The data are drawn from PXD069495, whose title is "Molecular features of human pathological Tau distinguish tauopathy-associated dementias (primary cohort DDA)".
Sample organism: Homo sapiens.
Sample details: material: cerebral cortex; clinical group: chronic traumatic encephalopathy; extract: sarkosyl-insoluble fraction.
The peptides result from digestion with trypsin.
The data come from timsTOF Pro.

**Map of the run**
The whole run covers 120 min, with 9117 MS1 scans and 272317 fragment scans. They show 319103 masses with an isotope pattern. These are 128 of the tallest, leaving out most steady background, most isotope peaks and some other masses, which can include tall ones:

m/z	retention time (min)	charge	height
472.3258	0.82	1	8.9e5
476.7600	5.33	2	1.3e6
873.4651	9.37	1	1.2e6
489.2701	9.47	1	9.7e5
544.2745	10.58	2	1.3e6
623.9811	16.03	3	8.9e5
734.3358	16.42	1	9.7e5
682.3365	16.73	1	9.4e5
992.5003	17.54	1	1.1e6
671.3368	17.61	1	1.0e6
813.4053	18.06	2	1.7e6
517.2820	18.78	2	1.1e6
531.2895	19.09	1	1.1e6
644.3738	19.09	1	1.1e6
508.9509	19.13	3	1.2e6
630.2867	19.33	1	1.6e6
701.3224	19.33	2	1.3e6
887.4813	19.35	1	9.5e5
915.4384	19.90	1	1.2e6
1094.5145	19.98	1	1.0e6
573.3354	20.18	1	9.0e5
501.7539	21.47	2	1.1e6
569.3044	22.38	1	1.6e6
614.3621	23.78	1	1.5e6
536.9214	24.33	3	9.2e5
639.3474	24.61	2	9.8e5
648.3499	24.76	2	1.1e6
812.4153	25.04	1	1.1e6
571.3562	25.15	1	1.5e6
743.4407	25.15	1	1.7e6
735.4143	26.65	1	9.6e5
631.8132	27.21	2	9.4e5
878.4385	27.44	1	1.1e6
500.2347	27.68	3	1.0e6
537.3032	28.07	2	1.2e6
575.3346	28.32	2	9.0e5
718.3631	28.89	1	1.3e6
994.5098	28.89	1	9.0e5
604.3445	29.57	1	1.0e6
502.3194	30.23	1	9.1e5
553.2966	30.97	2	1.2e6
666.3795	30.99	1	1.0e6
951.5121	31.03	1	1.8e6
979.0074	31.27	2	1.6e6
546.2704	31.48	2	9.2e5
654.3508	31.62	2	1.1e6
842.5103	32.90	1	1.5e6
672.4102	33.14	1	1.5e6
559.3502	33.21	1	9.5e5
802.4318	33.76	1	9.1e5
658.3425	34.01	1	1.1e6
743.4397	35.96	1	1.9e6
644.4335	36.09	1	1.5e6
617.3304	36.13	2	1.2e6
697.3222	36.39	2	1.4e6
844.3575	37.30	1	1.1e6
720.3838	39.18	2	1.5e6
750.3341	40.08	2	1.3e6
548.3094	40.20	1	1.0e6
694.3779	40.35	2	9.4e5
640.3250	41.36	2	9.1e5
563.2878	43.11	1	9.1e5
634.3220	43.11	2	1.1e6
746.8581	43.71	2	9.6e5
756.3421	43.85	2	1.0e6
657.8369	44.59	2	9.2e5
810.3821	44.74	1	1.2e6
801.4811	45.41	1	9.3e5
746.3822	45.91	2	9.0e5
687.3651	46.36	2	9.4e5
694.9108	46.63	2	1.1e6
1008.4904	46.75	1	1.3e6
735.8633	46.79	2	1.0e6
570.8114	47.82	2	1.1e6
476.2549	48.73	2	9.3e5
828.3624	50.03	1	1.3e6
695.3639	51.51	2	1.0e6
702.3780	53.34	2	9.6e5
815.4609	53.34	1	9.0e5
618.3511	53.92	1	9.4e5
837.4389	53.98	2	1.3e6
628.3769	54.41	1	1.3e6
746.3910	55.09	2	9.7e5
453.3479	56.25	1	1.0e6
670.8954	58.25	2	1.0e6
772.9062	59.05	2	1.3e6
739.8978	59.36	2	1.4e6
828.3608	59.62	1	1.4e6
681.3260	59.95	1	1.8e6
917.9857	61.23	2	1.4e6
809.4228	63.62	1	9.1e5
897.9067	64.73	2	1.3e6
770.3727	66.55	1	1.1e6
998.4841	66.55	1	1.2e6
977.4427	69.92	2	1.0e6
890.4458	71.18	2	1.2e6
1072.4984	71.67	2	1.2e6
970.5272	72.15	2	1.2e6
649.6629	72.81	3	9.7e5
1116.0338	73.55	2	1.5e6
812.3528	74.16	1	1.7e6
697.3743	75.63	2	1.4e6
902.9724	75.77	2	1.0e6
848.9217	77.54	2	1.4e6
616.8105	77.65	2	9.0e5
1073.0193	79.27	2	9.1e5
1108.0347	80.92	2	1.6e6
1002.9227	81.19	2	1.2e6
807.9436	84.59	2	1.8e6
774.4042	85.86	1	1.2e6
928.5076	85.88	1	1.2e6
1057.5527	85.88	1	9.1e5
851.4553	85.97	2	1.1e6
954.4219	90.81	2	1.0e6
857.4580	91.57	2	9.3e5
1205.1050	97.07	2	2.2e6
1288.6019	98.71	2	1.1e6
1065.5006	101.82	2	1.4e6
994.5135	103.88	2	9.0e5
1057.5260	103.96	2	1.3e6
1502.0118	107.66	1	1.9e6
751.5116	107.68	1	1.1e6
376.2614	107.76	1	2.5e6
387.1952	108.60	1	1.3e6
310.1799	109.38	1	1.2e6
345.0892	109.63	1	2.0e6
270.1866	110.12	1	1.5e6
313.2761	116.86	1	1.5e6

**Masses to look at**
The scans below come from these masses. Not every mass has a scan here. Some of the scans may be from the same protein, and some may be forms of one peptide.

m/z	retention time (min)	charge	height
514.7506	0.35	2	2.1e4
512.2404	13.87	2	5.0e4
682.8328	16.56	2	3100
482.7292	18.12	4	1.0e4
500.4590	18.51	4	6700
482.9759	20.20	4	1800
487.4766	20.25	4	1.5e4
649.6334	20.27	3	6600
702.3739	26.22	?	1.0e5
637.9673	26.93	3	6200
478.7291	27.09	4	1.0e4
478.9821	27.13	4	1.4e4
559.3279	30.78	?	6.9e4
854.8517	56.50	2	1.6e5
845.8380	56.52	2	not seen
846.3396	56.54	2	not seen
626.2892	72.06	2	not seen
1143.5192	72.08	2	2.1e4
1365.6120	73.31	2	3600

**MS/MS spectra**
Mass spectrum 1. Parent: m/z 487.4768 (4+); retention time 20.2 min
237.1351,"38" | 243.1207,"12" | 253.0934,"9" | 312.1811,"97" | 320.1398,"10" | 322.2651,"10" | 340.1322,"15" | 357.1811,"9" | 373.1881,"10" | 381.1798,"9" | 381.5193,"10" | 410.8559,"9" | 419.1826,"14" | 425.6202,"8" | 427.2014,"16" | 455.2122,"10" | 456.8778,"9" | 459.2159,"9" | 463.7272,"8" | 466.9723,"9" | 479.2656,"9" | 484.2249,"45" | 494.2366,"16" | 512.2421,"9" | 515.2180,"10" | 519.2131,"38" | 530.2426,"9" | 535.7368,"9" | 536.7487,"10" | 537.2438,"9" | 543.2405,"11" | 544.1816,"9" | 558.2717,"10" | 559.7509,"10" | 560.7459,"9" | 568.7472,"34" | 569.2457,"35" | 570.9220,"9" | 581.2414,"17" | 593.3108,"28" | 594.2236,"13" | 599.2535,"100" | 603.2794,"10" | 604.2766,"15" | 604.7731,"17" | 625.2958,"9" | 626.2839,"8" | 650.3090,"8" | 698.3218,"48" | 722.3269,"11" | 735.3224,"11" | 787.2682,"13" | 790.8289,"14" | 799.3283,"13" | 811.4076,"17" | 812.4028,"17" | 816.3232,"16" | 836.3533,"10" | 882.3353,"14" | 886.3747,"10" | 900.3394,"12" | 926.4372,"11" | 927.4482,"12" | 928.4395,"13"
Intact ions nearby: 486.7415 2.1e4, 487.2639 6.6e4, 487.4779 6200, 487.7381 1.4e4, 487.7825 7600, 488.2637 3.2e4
Call: VHLENM[Oxidation]GSHDIVDGN[Deamidated]HR (confidence 98%)
Peak assignments: y(2)+ +HR = 312.1811, y(3)+ +N[Deamidated] = 427.2014, y(4)+ +G = 484.2249, y(5)+ +D = 599.2535, y(6)+ +V = 698.3218, y(7)+ +I = 811.4076, y(8)+ +D = 926.4372, y(8)++ = 463.7272, y(11)++ +GSH = 604.2766, y(14)++ +ENM[Oxidation] = 799.3283, y(15)+++ +L = 570.9220, b(2)+ +VH = 237.1351, b(4)+ +LE = 479.2656, b(5)+ +N = 593.3108, b(10)++ = 568.7472, b(11)++ +I = 625.2958, y(5)-H2O+ = 581.2414, y(8)-NH3++ = 455.2122, y(14)-NH3++ = 790.8289, b(6)-H2O+ = 722.3269, internal-HD = 253.0934, internal-HLEN = 494.2366, b(10)++ isotope = 569.2457, y(11)++ isotope = 604.7731, y(8)+ isotope = 927.4482

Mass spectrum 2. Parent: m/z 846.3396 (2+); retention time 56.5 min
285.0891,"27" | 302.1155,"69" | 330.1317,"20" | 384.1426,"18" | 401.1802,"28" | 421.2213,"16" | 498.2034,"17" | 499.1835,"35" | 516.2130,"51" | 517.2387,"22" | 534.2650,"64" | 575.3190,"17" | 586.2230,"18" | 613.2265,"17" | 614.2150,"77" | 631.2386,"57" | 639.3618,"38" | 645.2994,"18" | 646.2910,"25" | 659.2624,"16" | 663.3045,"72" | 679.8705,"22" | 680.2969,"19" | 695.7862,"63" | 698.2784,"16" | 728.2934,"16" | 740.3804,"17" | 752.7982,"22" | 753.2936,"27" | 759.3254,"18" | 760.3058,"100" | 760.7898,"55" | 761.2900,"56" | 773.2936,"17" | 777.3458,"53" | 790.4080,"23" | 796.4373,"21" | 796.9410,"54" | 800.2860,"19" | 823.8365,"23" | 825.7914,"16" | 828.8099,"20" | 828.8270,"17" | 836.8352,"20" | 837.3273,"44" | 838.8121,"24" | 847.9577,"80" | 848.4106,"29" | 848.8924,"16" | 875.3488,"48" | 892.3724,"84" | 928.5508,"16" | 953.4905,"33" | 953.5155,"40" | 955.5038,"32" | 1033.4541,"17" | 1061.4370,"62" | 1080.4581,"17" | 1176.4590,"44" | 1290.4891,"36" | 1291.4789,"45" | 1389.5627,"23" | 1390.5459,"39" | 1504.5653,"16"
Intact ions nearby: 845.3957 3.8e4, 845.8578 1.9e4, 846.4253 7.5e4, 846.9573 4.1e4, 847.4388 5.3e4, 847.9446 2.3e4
Call: none found

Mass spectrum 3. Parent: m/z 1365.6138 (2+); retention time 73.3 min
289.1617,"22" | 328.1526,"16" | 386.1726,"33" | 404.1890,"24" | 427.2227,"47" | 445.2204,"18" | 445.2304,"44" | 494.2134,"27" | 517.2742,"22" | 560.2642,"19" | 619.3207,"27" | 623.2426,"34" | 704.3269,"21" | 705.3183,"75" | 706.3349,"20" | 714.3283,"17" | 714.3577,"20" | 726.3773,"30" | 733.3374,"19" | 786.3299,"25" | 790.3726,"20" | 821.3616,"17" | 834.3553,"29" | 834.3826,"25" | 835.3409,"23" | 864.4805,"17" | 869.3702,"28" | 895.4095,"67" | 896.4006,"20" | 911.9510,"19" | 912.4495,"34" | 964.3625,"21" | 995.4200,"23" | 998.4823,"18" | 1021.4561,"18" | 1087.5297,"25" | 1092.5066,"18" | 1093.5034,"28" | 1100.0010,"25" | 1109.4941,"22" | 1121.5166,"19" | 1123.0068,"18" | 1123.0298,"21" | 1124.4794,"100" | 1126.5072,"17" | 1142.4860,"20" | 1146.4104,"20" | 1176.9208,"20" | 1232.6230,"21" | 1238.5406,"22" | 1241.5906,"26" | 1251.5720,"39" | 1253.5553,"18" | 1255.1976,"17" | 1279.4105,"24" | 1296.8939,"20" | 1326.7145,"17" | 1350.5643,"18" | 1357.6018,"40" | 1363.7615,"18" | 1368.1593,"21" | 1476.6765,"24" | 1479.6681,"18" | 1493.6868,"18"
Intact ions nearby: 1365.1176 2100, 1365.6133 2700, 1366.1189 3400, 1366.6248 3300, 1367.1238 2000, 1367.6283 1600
Call: [Acetyl]-TTTVATDYDNIEIQQQYSDVNNR (confidence 90%)
Peak assignments: y(2)+ +NR = 289.1617, y(6)+ = 704.3269, y(10)+ = 1251.5720, y(12)+ +EI = 1493.6868, b(4)+ = 445.2304, b(8)+ = 895.4095, b(10)+ +DN = 1124.4794, b(13)+ +IEI = 1479.6681, y(3)-NH3+ = 386.1726, y(12)-NH3+ = 1476.6765, b(3)-H2O+ = 328.1526, b(4)-H2O+ = 427.2227, b(7)-H2O+ = 714.3283

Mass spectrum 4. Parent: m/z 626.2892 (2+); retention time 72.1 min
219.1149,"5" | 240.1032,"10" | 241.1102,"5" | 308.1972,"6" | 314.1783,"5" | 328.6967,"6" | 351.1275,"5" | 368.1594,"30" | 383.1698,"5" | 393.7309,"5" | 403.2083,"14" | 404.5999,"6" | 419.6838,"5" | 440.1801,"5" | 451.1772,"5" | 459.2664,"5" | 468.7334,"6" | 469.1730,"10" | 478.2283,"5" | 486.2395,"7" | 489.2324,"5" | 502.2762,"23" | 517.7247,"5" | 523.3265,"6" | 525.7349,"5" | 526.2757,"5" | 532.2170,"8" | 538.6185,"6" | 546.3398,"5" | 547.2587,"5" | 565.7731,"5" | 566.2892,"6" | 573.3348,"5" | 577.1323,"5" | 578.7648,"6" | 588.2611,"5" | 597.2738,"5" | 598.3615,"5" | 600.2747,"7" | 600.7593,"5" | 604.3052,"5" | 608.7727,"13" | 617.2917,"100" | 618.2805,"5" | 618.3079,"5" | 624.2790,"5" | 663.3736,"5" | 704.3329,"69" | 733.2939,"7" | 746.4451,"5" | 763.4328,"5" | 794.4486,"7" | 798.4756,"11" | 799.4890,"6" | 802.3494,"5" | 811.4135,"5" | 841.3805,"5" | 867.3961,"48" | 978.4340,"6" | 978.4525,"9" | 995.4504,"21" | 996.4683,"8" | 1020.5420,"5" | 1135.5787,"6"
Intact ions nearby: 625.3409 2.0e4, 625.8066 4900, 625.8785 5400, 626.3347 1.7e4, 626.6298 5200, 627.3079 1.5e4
Call: QQQYSDVNNR (confidence 99%)
Peak assignments: y(3)+ +NNR = 403.2083, y(4)+ +V = 502.2762, y(5)+ +D = 617.2917, y(6)+ +S = 704.3329, y(7)+ +Y = 867.3961, y(8)+ +Q = 995.4504, y(5)-NH3+ = 600.2747, y(8)-NH3+ = 978.4340, y(8)-H2O++ = 489.2324, b(3)-NH3+ = 368.1594

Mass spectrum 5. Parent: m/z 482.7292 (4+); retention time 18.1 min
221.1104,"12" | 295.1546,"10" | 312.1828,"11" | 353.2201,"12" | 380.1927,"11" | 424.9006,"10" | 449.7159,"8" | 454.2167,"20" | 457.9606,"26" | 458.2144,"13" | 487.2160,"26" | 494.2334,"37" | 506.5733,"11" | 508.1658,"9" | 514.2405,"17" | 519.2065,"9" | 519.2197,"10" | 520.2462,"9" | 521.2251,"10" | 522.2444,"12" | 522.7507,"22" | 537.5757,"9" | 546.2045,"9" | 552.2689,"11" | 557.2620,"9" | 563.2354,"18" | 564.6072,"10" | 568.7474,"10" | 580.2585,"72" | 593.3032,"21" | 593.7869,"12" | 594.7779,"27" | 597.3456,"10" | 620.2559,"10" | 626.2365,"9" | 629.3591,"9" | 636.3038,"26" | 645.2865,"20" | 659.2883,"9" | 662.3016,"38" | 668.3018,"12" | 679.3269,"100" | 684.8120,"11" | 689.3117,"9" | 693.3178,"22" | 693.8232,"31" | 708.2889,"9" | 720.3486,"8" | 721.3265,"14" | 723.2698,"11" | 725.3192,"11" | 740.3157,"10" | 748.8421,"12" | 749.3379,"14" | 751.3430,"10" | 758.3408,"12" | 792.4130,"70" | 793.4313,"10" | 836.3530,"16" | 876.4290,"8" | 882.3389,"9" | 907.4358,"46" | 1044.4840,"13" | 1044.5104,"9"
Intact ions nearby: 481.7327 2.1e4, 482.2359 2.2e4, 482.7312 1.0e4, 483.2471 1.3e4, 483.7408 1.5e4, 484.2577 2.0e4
Against scan 1, the neutral mass is about 18.99 Da lighter. The peaks in common include that scan's b(5)+, b(10)++ and y(2)+. Moved by the same mass, divided by the ion's charge: scan 1's y(5)+ to 580.2585, y(6)+ to 679.3269, y(7)+ to 792.4130, y(8)+ to 907.4358, y(11)++ to 594.7779.
Call: VHLENM[Oxidation]GSHDIVD[Dehydrated]GNHR (confidence 85%)
Peak assignments: y(2)+ +HR = 312.1828, y(5)+ +D[Dehydrated]GN = 580.2585, y(6)+ +V = 679.3269, y(7)+ +I = 792.4130, y(8)+ +D = 907.4358, y(8)++ = 454.2167, y(9)+ +H = 1044.4840, y(9)++ = 522.7507, y(11)++ +GS = 594.7779, y(12)++ +M[Oxidation] = 668.3018, y(13)++ +N = 725.3192, y(16)++++ +HLE = 457.9606, b(5)+ = 593.3032, b(10)++ = 568.7474, y(2)-NH3+ = 295.1546, y(5)-NH3+ = 563.2354, y(6)-NH3+ = 662.3016, y(9)-NH3++ = 514.2405, y(10)-H2O++ = 557.2620, y(12)-H2O++ = 659.2883, y(13)-CH4SO++ = 693.3178, internal-HLE = 380.1927, internal-HLEN = 494.2334, y(16)++++ isotope = 458.2144, y(13)-CH4SO++ isotope = 693.8232

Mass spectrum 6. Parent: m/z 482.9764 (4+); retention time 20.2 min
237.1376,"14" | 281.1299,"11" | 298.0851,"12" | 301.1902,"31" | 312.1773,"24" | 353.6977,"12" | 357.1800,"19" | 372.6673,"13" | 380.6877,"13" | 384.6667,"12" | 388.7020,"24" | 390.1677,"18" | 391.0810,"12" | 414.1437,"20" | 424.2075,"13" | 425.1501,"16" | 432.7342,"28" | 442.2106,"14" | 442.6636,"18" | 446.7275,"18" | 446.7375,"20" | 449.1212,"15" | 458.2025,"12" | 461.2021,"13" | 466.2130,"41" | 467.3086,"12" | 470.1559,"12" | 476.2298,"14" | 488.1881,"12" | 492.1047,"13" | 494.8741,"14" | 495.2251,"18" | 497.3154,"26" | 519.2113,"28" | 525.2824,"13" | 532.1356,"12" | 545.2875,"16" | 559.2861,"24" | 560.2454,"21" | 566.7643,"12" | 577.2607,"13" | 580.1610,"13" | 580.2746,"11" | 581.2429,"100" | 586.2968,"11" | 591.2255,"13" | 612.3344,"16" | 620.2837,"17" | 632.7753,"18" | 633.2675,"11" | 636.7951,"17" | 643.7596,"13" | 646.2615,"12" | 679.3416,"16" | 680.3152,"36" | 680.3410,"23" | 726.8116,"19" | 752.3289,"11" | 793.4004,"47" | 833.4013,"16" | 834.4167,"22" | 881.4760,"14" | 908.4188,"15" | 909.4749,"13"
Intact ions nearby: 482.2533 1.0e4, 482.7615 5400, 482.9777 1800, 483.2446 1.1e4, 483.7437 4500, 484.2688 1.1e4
Relative to scan 5, this peptide measures about 0.99 Da heavier. Recurring here: that scan's y(2)+. Moved by the same mass: scan 5's y(5)+ to 581.2429, y(6)+ to 680.3152, y(7)+ to 793.4004, y(8)+ to 908.4188.
Call: VHLENM[Oxidation]GSHDIVDGN[Ammonia-loss]HR (confidence 70%)
Peak assignments: y(2)+ +HR = 312.1773, y(4)+ +GN[Ammonia-loss] = 466.2130, y(5)+ +D = 581.2429, y(6)+ +V = 680.3152, y(7)+ +I = 793.4004, y(8)+ +D = 908.4188, y(10)++ +SH = 566.7643, b(2)+ +VH = 237.1376, b(14)-NH3++ = 752.3289, internal-LEN = 357.1800

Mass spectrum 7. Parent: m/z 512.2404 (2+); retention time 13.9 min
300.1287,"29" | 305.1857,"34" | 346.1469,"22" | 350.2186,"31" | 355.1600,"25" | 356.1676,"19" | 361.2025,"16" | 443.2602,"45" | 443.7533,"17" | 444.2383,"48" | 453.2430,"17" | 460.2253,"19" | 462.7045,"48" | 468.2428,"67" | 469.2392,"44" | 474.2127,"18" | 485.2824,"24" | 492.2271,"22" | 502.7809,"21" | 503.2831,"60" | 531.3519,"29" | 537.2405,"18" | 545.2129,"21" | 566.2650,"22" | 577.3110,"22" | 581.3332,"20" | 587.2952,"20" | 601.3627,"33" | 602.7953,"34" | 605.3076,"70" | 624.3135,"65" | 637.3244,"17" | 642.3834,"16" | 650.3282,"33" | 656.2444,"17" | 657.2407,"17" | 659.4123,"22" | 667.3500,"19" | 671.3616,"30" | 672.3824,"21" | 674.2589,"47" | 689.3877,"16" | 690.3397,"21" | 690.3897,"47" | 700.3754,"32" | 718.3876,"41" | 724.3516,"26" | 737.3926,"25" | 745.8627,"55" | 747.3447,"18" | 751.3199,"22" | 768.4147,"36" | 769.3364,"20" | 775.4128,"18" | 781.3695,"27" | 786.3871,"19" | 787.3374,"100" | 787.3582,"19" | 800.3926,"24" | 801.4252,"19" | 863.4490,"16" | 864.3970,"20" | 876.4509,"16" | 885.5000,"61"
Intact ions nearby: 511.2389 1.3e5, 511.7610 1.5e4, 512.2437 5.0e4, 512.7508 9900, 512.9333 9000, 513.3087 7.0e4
Call: VHLENMGSH (confidence 99%)
Peak assignments: y(3)+ +GSH = 300.1287, y(5)+ +NM = 545.2129, y(6)+ +E = 674.2589, y(7)+ +L = 787.3374, y(8)++ +H = 462.7045, b(3)+ +VHL = 350.2186, b(6)+ +ENM = 724.3516, b(7)+ +G = 781.3695, y(6)-H2O+ = 656.2444, y(6)-NH3+ = 657.2407, y(7)-H2O+ = 769.3364

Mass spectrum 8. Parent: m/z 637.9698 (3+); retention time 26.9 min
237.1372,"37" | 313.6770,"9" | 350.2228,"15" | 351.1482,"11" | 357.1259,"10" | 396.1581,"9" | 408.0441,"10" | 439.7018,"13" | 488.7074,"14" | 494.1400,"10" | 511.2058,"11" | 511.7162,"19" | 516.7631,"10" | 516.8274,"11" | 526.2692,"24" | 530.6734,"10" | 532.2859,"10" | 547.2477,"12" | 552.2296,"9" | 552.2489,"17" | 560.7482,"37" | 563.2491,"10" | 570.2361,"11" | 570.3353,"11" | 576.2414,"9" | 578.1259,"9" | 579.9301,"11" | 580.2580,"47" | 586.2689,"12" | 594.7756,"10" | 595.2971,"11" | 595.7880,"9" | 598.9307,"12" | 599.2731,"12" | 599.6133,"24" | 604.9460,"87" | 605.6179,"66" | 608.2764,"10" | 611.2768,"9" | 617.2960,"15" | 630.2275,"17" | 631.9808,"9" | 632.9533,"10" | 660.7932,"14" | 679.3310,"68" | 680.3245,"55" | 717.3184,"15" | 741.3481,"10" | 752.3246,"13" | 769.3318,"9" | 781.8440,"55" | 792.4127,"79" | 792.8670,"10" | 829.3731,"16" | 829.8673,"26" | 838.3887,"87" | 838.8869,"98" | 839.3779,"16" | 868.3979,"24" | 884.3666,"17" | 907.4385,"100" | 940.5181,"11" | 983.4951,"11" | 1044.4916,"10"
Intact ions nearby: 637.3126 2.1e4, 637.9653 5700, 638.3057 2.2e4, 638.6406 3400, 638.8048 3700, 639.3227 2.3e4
Compared with scan 5, the neutral mass is about 16.00 Da lighter. Shared peaks include scan 5's y(5)+, y(6)+, y(7)+, y(8)+, y(9)+ and y(11)++. Shifted by that mass, divided by the ion's charge: that scan's b(10)++ to 560.7482, y(13)++ to 717.3184.
Call: VHLENMGSHDIVD[Dehydrated]GNHR (confidence 80%)
Peak assignments: y(5)+ = 580.2580, y(6)+ +V = 679.3310, y(7)+ +I = 792.4127, y(8)+ +D = 907.4385, y(9)+ +H = 1044.4916, y(11)++ +GS = 594.7756, y(13)++ +NM = 717.3184, y(14)++ +E = 781.8440, y(15)++ +L = 838.3887, y(16)+++ +H = 604.9460, b(2)+ +VH = 237.1372, b(3)+ +L = 350.2228, b(8)+ = 868.3979, b(10)++ +HD = 560.7482, b(11)++ +I = 617.2960, y(11)-NH3++ = 586.2689, y(15)-H2O++ = 829.3731, y(15)-NH3++ = 829.8673, b(10)-NH3++ = 552.2296, b(11)-H2O++ = 608.2764, y(15)++ isotope = 838.8869

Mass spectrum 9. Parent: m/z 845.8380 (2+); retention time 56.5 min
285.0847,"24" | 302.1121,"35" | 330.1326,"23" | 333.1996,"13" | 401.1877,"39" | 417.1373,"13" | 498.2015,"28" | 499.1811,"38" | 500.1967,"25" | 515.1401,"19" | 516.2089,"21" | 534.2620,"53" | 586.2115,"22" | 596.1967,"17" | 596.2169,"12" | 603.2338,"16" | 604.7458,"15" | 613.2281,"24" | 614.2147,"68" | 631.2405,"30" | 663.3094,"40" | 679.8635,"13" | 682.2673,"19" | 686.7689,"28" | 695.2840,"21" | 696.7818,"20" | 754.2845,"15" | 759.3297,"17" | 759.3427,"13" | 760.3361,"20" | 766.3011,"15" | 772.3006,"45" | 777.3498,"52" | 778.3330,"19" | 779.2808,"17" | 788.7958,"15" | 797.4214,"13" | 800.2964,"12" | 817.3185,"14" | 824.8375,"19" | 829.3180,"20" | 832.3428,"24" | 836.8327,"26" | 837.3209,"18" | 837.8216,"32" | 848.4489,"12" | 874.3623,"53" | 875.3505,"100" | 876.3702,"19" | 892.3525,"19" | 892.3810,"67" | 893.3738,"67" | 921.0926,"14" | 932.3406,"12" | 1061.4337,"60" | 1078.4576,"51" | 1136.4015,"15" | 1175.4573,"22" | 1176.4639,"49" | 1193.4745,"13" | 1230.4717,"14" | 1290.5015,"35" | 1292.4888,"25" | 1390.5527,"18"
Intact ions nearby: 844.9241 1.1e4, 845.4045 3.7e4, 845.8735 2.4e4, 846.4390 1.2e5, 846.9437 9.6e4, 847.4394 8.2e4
Call: WDVDD[Dehydrated]WDNENSSAR (confidence 60%); WDVD[Dehydrated]DWDNENSSAR (confidence 30%)
Peak assignments (best match): y(5)+ = 534.2620, y(6)+ +E = 663.3094, y(7)+ +N = 777.3498, y(8)+ +D = 892.3810, y(9)+ +W = 1078.4576, y(10)+ +D[Dehydrated] = 1175.4573, y(11)+ +D = 1290.5015, y(12)++ +V = 695.2840, b(2)+ +WD = 302.1121, b(3)+ +V = 401.1877, b(4)+ +D = 516.2089, b(5)+ +D[Dehydrated] = 613.2281, y(7)-H2O+ = 759.3427, y(7)-NH3+ = 760.3361, y(8)-H2O+ = 874.3623, y(8)-NH3+ = 875.3505, y(9)-NH3+ = 1061.4337, y(12)-NH3++ = 686.7689, b(4)-H2O+ = 498.2015, precursor-H2O++ = 836.8327, precursor-NH3++ = 837.3209, internal-DVD = 330.1326, precursor-NH3++ isotope = 837.8216

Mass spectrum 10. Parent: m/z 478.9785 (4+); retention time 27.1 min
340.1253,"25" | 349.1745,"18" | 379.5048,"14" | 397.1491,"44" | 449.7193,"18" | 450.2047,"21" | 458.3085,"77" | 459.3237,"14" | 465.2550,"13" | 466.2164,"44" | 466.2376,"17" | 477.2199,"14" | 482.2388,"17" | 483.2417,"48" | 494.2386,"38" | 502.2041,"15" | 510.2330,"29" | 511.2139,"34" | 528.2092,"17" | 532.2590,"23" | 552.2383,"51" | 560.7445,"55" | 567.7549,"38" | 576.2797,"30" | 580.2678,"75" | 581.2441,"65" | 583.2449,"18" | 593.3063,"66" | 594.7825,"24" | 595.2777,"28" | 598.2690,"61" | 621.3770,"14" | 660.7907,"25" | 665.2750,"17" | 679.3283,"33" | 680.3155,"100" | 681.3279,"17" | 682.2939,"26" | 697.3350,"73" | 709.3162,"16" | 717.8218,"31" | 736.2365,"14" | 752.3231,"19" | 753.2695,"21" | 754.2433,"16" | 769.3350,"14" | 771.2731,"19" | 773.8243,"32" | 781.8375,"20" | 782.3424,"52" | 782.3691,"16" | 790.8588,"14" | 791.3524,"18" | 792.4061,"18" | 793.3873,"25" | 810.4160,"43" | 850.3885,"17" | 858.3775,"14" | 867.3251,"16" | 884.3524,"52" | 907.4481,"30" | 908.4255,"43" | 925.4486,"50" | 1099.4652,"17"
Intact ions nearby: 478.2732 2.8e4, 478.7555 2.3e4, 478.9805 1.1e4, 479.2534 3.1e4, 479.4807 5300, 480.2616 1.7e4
Call: no confident match

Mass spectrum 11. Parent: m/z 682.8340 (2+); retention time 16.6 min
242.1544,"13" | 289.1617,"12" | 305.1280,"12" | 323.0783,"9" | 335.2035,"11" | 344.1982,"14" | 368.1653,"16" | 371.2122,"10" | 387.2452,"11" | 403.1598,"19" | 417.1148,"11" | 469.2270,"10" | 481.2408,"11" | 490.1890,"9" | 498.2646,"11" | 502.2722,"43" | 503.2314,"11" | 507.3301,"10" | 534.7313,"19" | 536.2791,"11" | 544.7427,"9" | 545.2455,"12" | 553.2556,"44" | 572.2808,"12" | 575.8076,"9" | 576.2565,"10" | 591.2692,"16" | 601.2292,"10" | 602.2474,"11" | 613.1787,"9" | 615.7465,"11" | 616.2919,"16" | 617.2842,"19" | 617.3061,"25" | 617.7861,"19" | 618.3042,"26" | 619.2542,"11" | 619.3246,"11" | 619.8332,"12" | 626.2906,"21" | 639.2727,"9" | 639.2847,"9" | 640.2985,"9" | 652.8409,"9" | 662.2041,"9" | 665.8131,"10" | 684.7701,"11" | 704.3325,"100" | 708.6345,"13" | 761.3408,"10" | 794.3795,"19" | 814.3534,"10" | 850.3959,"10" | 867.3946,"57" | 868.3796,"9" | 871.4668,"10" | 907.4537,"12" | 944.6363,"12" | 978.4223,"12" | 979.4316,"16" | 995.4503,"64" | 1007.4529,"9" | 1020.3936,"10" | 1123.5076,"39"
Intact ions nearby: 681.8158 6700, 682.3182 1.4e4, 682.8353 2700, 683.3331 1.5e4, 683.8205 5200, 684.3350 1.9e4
Relative to scan 4, the neutral mass is about 113.09 Da heavier. Shared peaks include that scan's y(4)+, y(5)+, y(6)+, y(7)+ and y(8)+.
Call: IQQQYSDVNNR (confidence 99%)
Peak assignments: y(2)+ +NR = 289.1617, y(4)+ +VN = 502.2722, y(5)+ +D = 617.3061, y(6)+ +S = 704.3325, y(7)+ +Y = 867.3946, y(8)+ +Q = 995.4503, y(9)+ +Q = 1123.5076, y(10)++ +Q = 626.2906, b(2)+ +IQ = 242.1544, b(4)+ +QQ = 498.2646, y(8)-NH3+ = 978.4223, y(9)-H2O++ = 553.2556, y(10)-H2O++ = 617.2842, y(10)-NH3++ = 617.7861, b(4)-NH3+ = 481.2408

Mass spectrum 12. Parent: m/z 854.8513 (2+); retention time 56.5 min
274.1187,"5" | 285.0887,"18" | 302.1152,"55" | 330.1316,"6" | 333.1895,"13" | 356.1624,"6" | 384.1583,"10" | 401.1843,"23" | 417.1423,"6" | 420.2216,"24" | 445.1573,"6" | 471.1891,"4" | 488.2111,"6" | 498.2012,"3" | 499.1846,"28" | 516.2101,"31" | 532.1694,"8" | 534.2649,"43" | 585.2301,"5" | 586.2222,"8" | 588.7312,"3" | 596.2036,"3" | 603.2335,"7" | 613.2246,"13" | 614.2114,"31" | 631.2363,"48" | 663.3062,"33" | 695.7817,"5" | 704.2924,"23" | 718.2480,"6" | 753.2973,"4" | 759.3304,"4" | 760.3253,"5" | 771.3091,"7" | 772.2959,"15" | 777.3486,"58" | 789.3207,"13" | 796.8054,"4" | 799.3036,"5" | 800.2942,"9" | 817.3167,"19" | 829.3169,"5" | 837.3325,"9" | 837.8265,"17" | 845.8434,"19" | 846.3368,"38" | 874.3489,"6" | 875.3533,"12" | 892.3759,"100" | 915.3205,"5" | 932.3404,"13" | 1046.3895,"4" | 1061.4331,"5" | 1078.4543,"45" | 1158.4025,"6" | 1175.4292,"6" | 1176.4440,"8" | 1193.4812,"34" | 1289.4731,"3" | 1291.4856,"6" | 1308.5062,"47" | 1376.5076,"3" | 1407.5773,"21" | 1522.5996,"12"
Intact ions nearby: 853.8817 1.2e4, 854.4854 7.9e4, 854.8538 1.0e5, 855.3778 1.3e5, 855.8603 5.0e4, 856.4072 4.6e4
Call: WDVDDWDNENSSAR (confidence 99%)
Peak assignments: y(3)+ +SAR = 333.1895, y(4)+ +S = 420.2216, y(5)+ +N = 534.2649, y(6)+ +E = 663.3062, y(7)+ +N = 777.3486, y(8)+ +D = 892.3759, y(9)+ +W = 1078.4543, y(10)+ +D = 1193.4812, y(11)+ +D = 1308.5062, y(12)+ +V = 1407.5773, y(12)++ = 704.2924, y(13)+ +D = 1522.5996, b(2)+ +WD = 302.1152, b(3)+ +V = 401.1843, b(4)+ +D = 516.2101, b(5)+ +D = 631.2363, b(6)+ +W = 817.3167, b(7)+ +D = 932.3404, b(8)+ +N = 1046.3895, b(9)+ +E = 1175.4292, b(10)+ +N = 1289.4731, b(11)+ +S = 1376.5076, y(7)-H2O+ = 759.3304, y(7)-NH3+ = 760.3253, y(8)-NH3+ = 875.3533, y(9)-NH3+ = 1061.4331, y(10)-NH3+ = 1176.4440, y(10)-NH3++ = 588.7312, y(11)-NH3+ = 1291.4856, y(12)-NH3++ = 695.7817, y(13)-NH3++ = 753.2973, b(4)-H2O+ = 498.2012, b(5)-H2O+ = 613.2246, b(6)-H2O+ = 799.3036, b(9)-NH3+ = 1158.4025, a(2)+ = 274.1187, a(4)+ = 488.2111, a(6)+ = 789.3207, precursor-H2O++ = 845.8434, precursor-NH3++ = 846.3368, internal-DVD = 330.1316, internal-DDW = 417.1423, internal-DVDD = 445.1573, internal-DDWD = 532.1694

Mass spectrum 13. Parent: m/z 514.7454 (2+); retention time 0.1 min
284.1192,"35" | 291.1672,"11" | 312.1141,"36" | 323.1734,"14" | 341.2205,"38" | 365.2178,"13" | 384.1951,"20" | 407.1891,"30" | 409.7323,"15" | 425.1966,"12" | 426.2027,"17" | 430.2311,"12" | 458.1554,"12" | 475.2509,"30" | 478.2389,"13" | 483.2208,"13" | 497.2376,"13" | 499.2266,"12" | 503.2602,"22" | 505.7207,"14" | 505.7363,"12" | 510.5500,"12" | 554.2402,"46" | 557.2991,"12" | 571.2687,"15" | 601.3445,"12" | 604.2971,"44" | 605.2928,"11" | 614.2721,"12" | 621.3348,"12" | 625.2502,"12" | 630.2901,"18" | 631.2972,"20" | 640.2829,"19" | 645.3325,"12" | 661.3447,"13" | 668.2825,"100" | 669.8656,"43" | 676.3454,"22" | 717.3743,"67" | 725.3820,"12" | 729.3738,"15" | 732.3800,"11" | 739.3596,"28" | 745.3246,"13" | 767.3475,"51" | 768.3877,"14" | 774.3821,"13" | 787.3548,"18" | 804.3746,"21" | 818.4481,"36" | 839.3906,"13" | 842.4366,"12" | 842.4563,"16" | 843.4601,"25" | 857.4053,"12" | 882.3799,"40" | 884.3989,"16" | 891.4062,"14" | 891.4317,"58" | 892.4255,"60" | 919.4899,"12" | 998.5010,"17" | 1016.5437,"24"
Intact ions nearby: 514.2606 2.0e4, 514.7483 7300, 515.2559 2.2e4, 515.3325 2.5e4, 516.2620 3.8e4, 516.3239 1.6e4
Call: HC[Propionamide]LENVDK (confidence 99%)
Peak assignments: y(4)+ = 475.2509, y(5)+ +E = 604.2971, y(6)+ +L = 717.3743, y(7)+ +C[Propionamide] = 891.4317, b(2)+ +HC[Propionamide] = 312.1141, b(3)+ +L = 425.1966, b(4)+ +E = 554.2402, b(5)+ +N = 668.2825, b(6)+ +V = 767.3475, b(7)+ +D = 882.3799, b(3)-H2O+ = 407.1891, a(2)+ = 284.1192, a(6)+ = 739.3596, precursor-H2O++ = 505.7363

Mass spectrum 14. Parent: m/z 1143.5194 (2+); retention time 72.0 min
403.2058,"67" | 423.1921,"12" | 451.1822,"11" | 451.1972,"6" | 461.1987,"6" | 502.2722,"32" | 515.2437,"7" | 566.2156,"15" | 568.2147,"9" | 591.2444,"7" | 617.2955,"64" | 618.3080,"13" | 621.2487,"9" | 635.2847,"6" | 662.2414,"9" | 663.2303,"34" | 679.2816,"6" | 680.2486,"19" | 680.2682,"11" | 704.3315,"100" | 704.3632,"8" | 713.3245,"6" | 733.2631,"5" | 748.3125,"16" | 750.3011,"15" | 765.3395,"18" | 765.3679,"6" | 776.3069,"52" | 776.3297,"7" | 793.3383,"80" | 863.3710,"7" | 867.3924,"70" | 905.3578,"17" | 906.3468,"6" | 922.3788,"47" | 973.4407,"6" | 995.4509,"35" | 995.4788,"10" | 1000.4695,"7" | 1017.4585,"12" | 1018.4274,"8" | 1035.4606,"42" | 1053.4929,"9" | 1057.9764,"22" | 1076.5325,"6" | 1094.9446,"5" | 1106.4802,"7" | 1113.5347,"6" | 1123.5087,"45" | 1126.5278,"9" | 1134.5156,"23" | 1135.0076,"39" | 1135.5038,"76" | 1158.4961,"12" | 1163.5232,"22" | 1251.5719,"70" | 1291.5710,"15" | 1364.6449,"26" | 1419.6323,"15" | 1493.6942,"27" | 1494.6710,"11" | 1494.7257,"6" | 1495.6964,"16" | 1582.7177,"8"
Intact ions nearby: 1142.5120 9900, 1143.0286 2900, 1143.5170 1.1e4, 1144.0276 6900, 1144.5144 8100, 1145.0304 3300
Compared with scan 11, the neutral mass is about 921.37 Da heavier. Recurring here: that scan's y(4)+, y(5)+, y(6)+, y(7)+, y(8)+ and y(9)+. Moved by the same mass: scan 11's b(2)+ to 1163.5232 (b(10)+ here), b(4)+ to 1419.6323 (b(12)+ here).
Call: ATDYDNIEIQQQYSDVNNR (confidence 99%)
Peak assignments: y(3)+ +NNR = 403.2058, y(4)+ +V = 502.2722, y(5)+ +D = 617.2955, y(6)+ +S = 704.3315, y(7)+ +Y = 867.3924, y(8)+ +Q = 995.4509, y(9)+ +Q = 1123.5087, y(10)+ +Q = 1251.5719, y(11)+ +I = 1364.6449, y(12)+ +E = 1493.6942, b(4)+ = 451.1822, b(5)+ +D = 566.2156, b(6)+ +N = 680.2486, b(7)+ +I = 793.3383, b(8)+ +E = 922.3788, b(9)+ +I = 1035.4606, b(10)+ +Q = 1163.5232, b(11)+ +Q = 1291.5710, b(12)+ +Q = 1419.6323, b(13)+ +Y = 1582.7177, y(9)-NH3+ = 1106.4802, b(6)-H2O+ = 662.2414, b(6)-NH3+ = 663.2303, b(7)-NH3+ = 776.3069, b(8)-NH3+ = 905.3578, b(9)-H2O+ = 1017.4585, b(9)-NH3+ = 1018.4274, a(7)+ = 765.3395, precursor-H2O++ = 1134.5156, precursor-NH3++ = 1135.0076, precursor-NH3++ isotope = 1135.5038

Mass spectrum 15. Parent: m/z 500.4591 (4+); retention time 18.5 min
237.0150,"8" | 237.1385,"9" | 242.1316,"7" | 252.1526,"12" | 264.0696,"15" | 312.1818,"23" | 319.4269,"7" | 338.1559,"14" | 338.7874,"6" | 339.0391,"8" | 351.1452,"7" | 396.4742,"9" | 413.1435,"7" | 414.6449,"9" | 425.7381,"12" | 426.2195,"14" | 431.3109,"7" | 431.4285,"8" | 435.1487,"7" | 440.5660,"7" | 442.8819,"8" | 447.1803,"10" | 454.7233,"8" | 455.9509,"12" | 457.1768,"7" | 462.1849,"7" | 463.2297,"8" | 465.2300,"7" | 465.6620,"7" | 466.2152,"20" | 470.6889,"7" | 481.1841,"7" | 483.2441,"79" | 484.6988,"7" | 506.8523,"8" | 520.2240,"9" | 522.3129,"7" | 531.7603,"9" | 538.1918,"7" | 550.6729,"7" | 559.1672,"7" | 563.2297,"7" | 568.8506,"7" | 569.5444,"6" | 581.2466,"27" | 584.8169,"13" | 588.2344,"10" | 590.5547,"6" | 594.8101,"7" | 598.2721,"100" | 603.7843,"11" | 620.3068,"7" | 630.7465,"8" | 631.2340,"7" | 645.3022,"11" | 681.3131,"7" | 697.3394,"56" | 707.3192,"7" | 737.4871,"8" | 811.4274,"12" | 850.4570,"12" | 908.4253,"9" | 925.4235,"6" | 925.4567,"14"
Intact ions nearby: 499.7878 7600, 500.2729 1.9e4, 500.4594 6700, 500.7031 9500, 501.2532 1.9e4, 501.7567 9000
Against scan 1, this peptide measures about 51.93 Da heavier. Shared peaks include scan 1's b(2)+ and y(2)+. Shifted by that mass, divided by the ion's charge: scan 1's y(15)+++ to 588.2344.
Call: VHLENM[Oxidation]GSHDIVDGNHR, carrying an iron(III) ion in place of three protons (+52.911 Da) at an undetermined site (confidence 90%)
Peak assignments: y(2)+ +HR = 312.1818, y(3)+ +N = 426.2195, y(4)+ +G = 483.2441, y(5)+ +D = 598.2721, y(6)+ +V = 697.3394, y(8)+ +DI = 925.4567, y(8)++ = 463.2297, y(9)++ +H = 531.7603, y(11)++ +GS = 603.7843, y(15)+++ = 588.2344, b(2)+ +VH = 237.1385, y(4)-NH3+ = 466.2152, y(5)-NH3+ = 581.2466, y(8)-NH3+ = 908.4253, y(8)-NH3++ = 454.7233

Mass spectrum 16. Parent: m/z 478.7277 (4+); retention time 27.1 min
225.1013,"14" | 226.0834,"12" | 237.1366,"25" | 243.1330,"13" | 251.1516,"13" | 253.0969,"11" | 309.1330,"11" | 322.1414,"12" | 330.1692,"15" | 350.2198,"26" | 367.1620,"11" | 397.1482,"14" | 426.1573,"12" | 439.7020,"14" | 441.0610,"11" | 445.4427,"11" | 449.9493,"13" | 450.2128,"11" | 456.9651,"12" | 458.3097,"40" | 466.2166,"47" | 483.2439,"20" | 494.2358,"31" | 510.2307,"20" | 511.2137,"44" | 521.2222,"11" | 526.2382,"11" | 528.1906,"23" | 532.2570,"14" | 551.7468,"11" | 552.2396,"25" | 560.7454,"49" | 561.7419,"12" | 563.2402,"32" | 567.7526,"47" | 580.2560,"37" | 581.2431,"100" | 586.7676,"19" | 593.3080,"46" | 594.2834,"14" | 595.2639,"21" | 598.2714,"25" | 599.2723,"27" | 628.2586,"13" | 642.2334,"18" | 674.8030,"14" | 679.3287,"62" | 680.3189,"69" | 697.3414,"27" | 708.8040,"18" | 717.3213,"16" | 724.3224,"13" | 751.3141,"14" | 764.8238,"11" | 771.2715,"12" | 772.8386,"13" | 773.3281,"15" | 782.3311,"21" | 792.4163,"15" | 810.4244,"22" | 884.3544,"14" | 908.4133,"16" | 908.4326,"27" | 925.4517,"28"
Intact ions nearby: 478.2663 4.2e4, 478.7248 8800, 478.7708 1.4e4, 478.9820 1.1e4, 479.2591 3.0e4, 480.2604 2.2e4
Compared with scan 15, the neutral mass is about 86.93 Da lighter. Recurring here: scan 15's b(2)+, y(4)+, y(5)+, y(6)+ and y(8)+.
Call: VHLENMGS[Dehydrated]HDIVDGNHR (confidence 75%); VHLENMGSHDIVD[Dehydrated]GNHR (confidence 10%)
Peak assignments (best match): y(4)+ = 483.2439, y(5)+ +D = 598.2714, y(6)+ +V = 697.3414, y(7)+ +I = 810.4244, y(8)+ +D = 925.4517, y(13)++ = 717.3213, b(2)+ +VH = 237.1366, b(3)+ +L = 350.2198, b(5)+ +EN = 593.3080, b(10)++ = 551.7468, y(4)-NH3+ = 466.2166, y(5)-H2O+ = 580.2560, y(5)-NH3+ = 581.2431, y(6)-H2O+ = 679.3287, y(6)-NH3+ = 680.3189, y(7)-H2O+ = 792.4163, y(13)-NH3++ = 708.8040, y(14)-H2O++ = 772.8386, y(14)-NH3++ = 773.3281, b(11)-H2O++ = 599.2723, internal-LE = 243.1330, internal-HL = 251.1516, internal-GNH = 309.1330, internal-HLEN = 494.2358

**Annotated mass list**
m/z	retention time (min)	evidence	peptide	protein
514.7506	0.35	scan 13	HC[Propionamide]LENVDK	SPTBN1 (or a close relative)
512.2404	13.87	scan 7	VHLENMGSH	SPTBN1 (or a close relative)
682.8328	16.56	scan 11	IQQQYSDVNNR	SPTBN1
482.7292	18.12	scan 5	VHLENM[Oxidation]GSHDIVD[Dehydrated]GNHR	SPTBN1 (or a close relative)
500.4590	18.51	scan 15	VHLENM[Oxidation]GSHDIVDGNHR, carrying an iron(III) ion in place of three protons (+52.911 Da) at an undetermined site	SPTBN1 (or a close relative)
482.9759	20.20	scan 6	VHLENM[Oxidation]GSHDIVDGN[Ammonia-loss]HR (uncertain)	SPTBN1 (or a close relative), if the peptide is right
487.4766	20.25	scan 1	VHLENM[Oxidation]GSHDIVDGN[Deamidated]HR	SPTBN1 (or a close relative)
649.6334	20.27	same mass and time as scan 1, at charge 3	VHLENM[Oxidation]GSHDIVDGN[Deamidated]HR	SPTBN1 (or a close relative)
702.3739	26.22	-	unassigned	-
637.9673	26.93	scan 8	VHLENMGSHDIVD[Dehydrated]GNHR (uncertain)	SPTBN1 (or a close relative), if the peptide is right
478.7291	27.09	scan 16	VHLENMGS[Dehydrated]HDIVDGNHR (uncertain)	SPTBN1 (or a close relative), if the peptide is right
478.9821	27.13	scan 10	unassigned	-
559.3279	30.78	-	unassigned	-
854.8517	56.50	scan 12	WDVDDWDNENSSAR	SPTBN1
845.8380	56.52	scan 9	WDVDD[Dehydrated]WDNENSSAR (site uncertain)	SPTBN1
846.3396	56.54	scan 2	unassigned	-
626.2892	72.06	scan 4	QQQYSDVNNR	SPTBN1
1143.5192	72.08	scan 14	ATDYDNIEIQQQYSDVNNR	SPTBN1
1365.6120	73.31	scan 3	[Acetyl]-TTTVATDYDNIEIQQQYSDVNNR	SPTBN1

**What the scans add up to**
- Scans 1, 3, 4, 5, 7, 9, 11, 12, 13, 14 and 15: 8 peptides of Spectrin beta chain, non-erythrocytic 1 (SPTBN1, Q01082). These scans cover residues 2-38, 111-118 and 128-144 of its 2364 residues. 3 of the peptides could also come from a close relative. Scans 6, 8 and 16 may belong here too.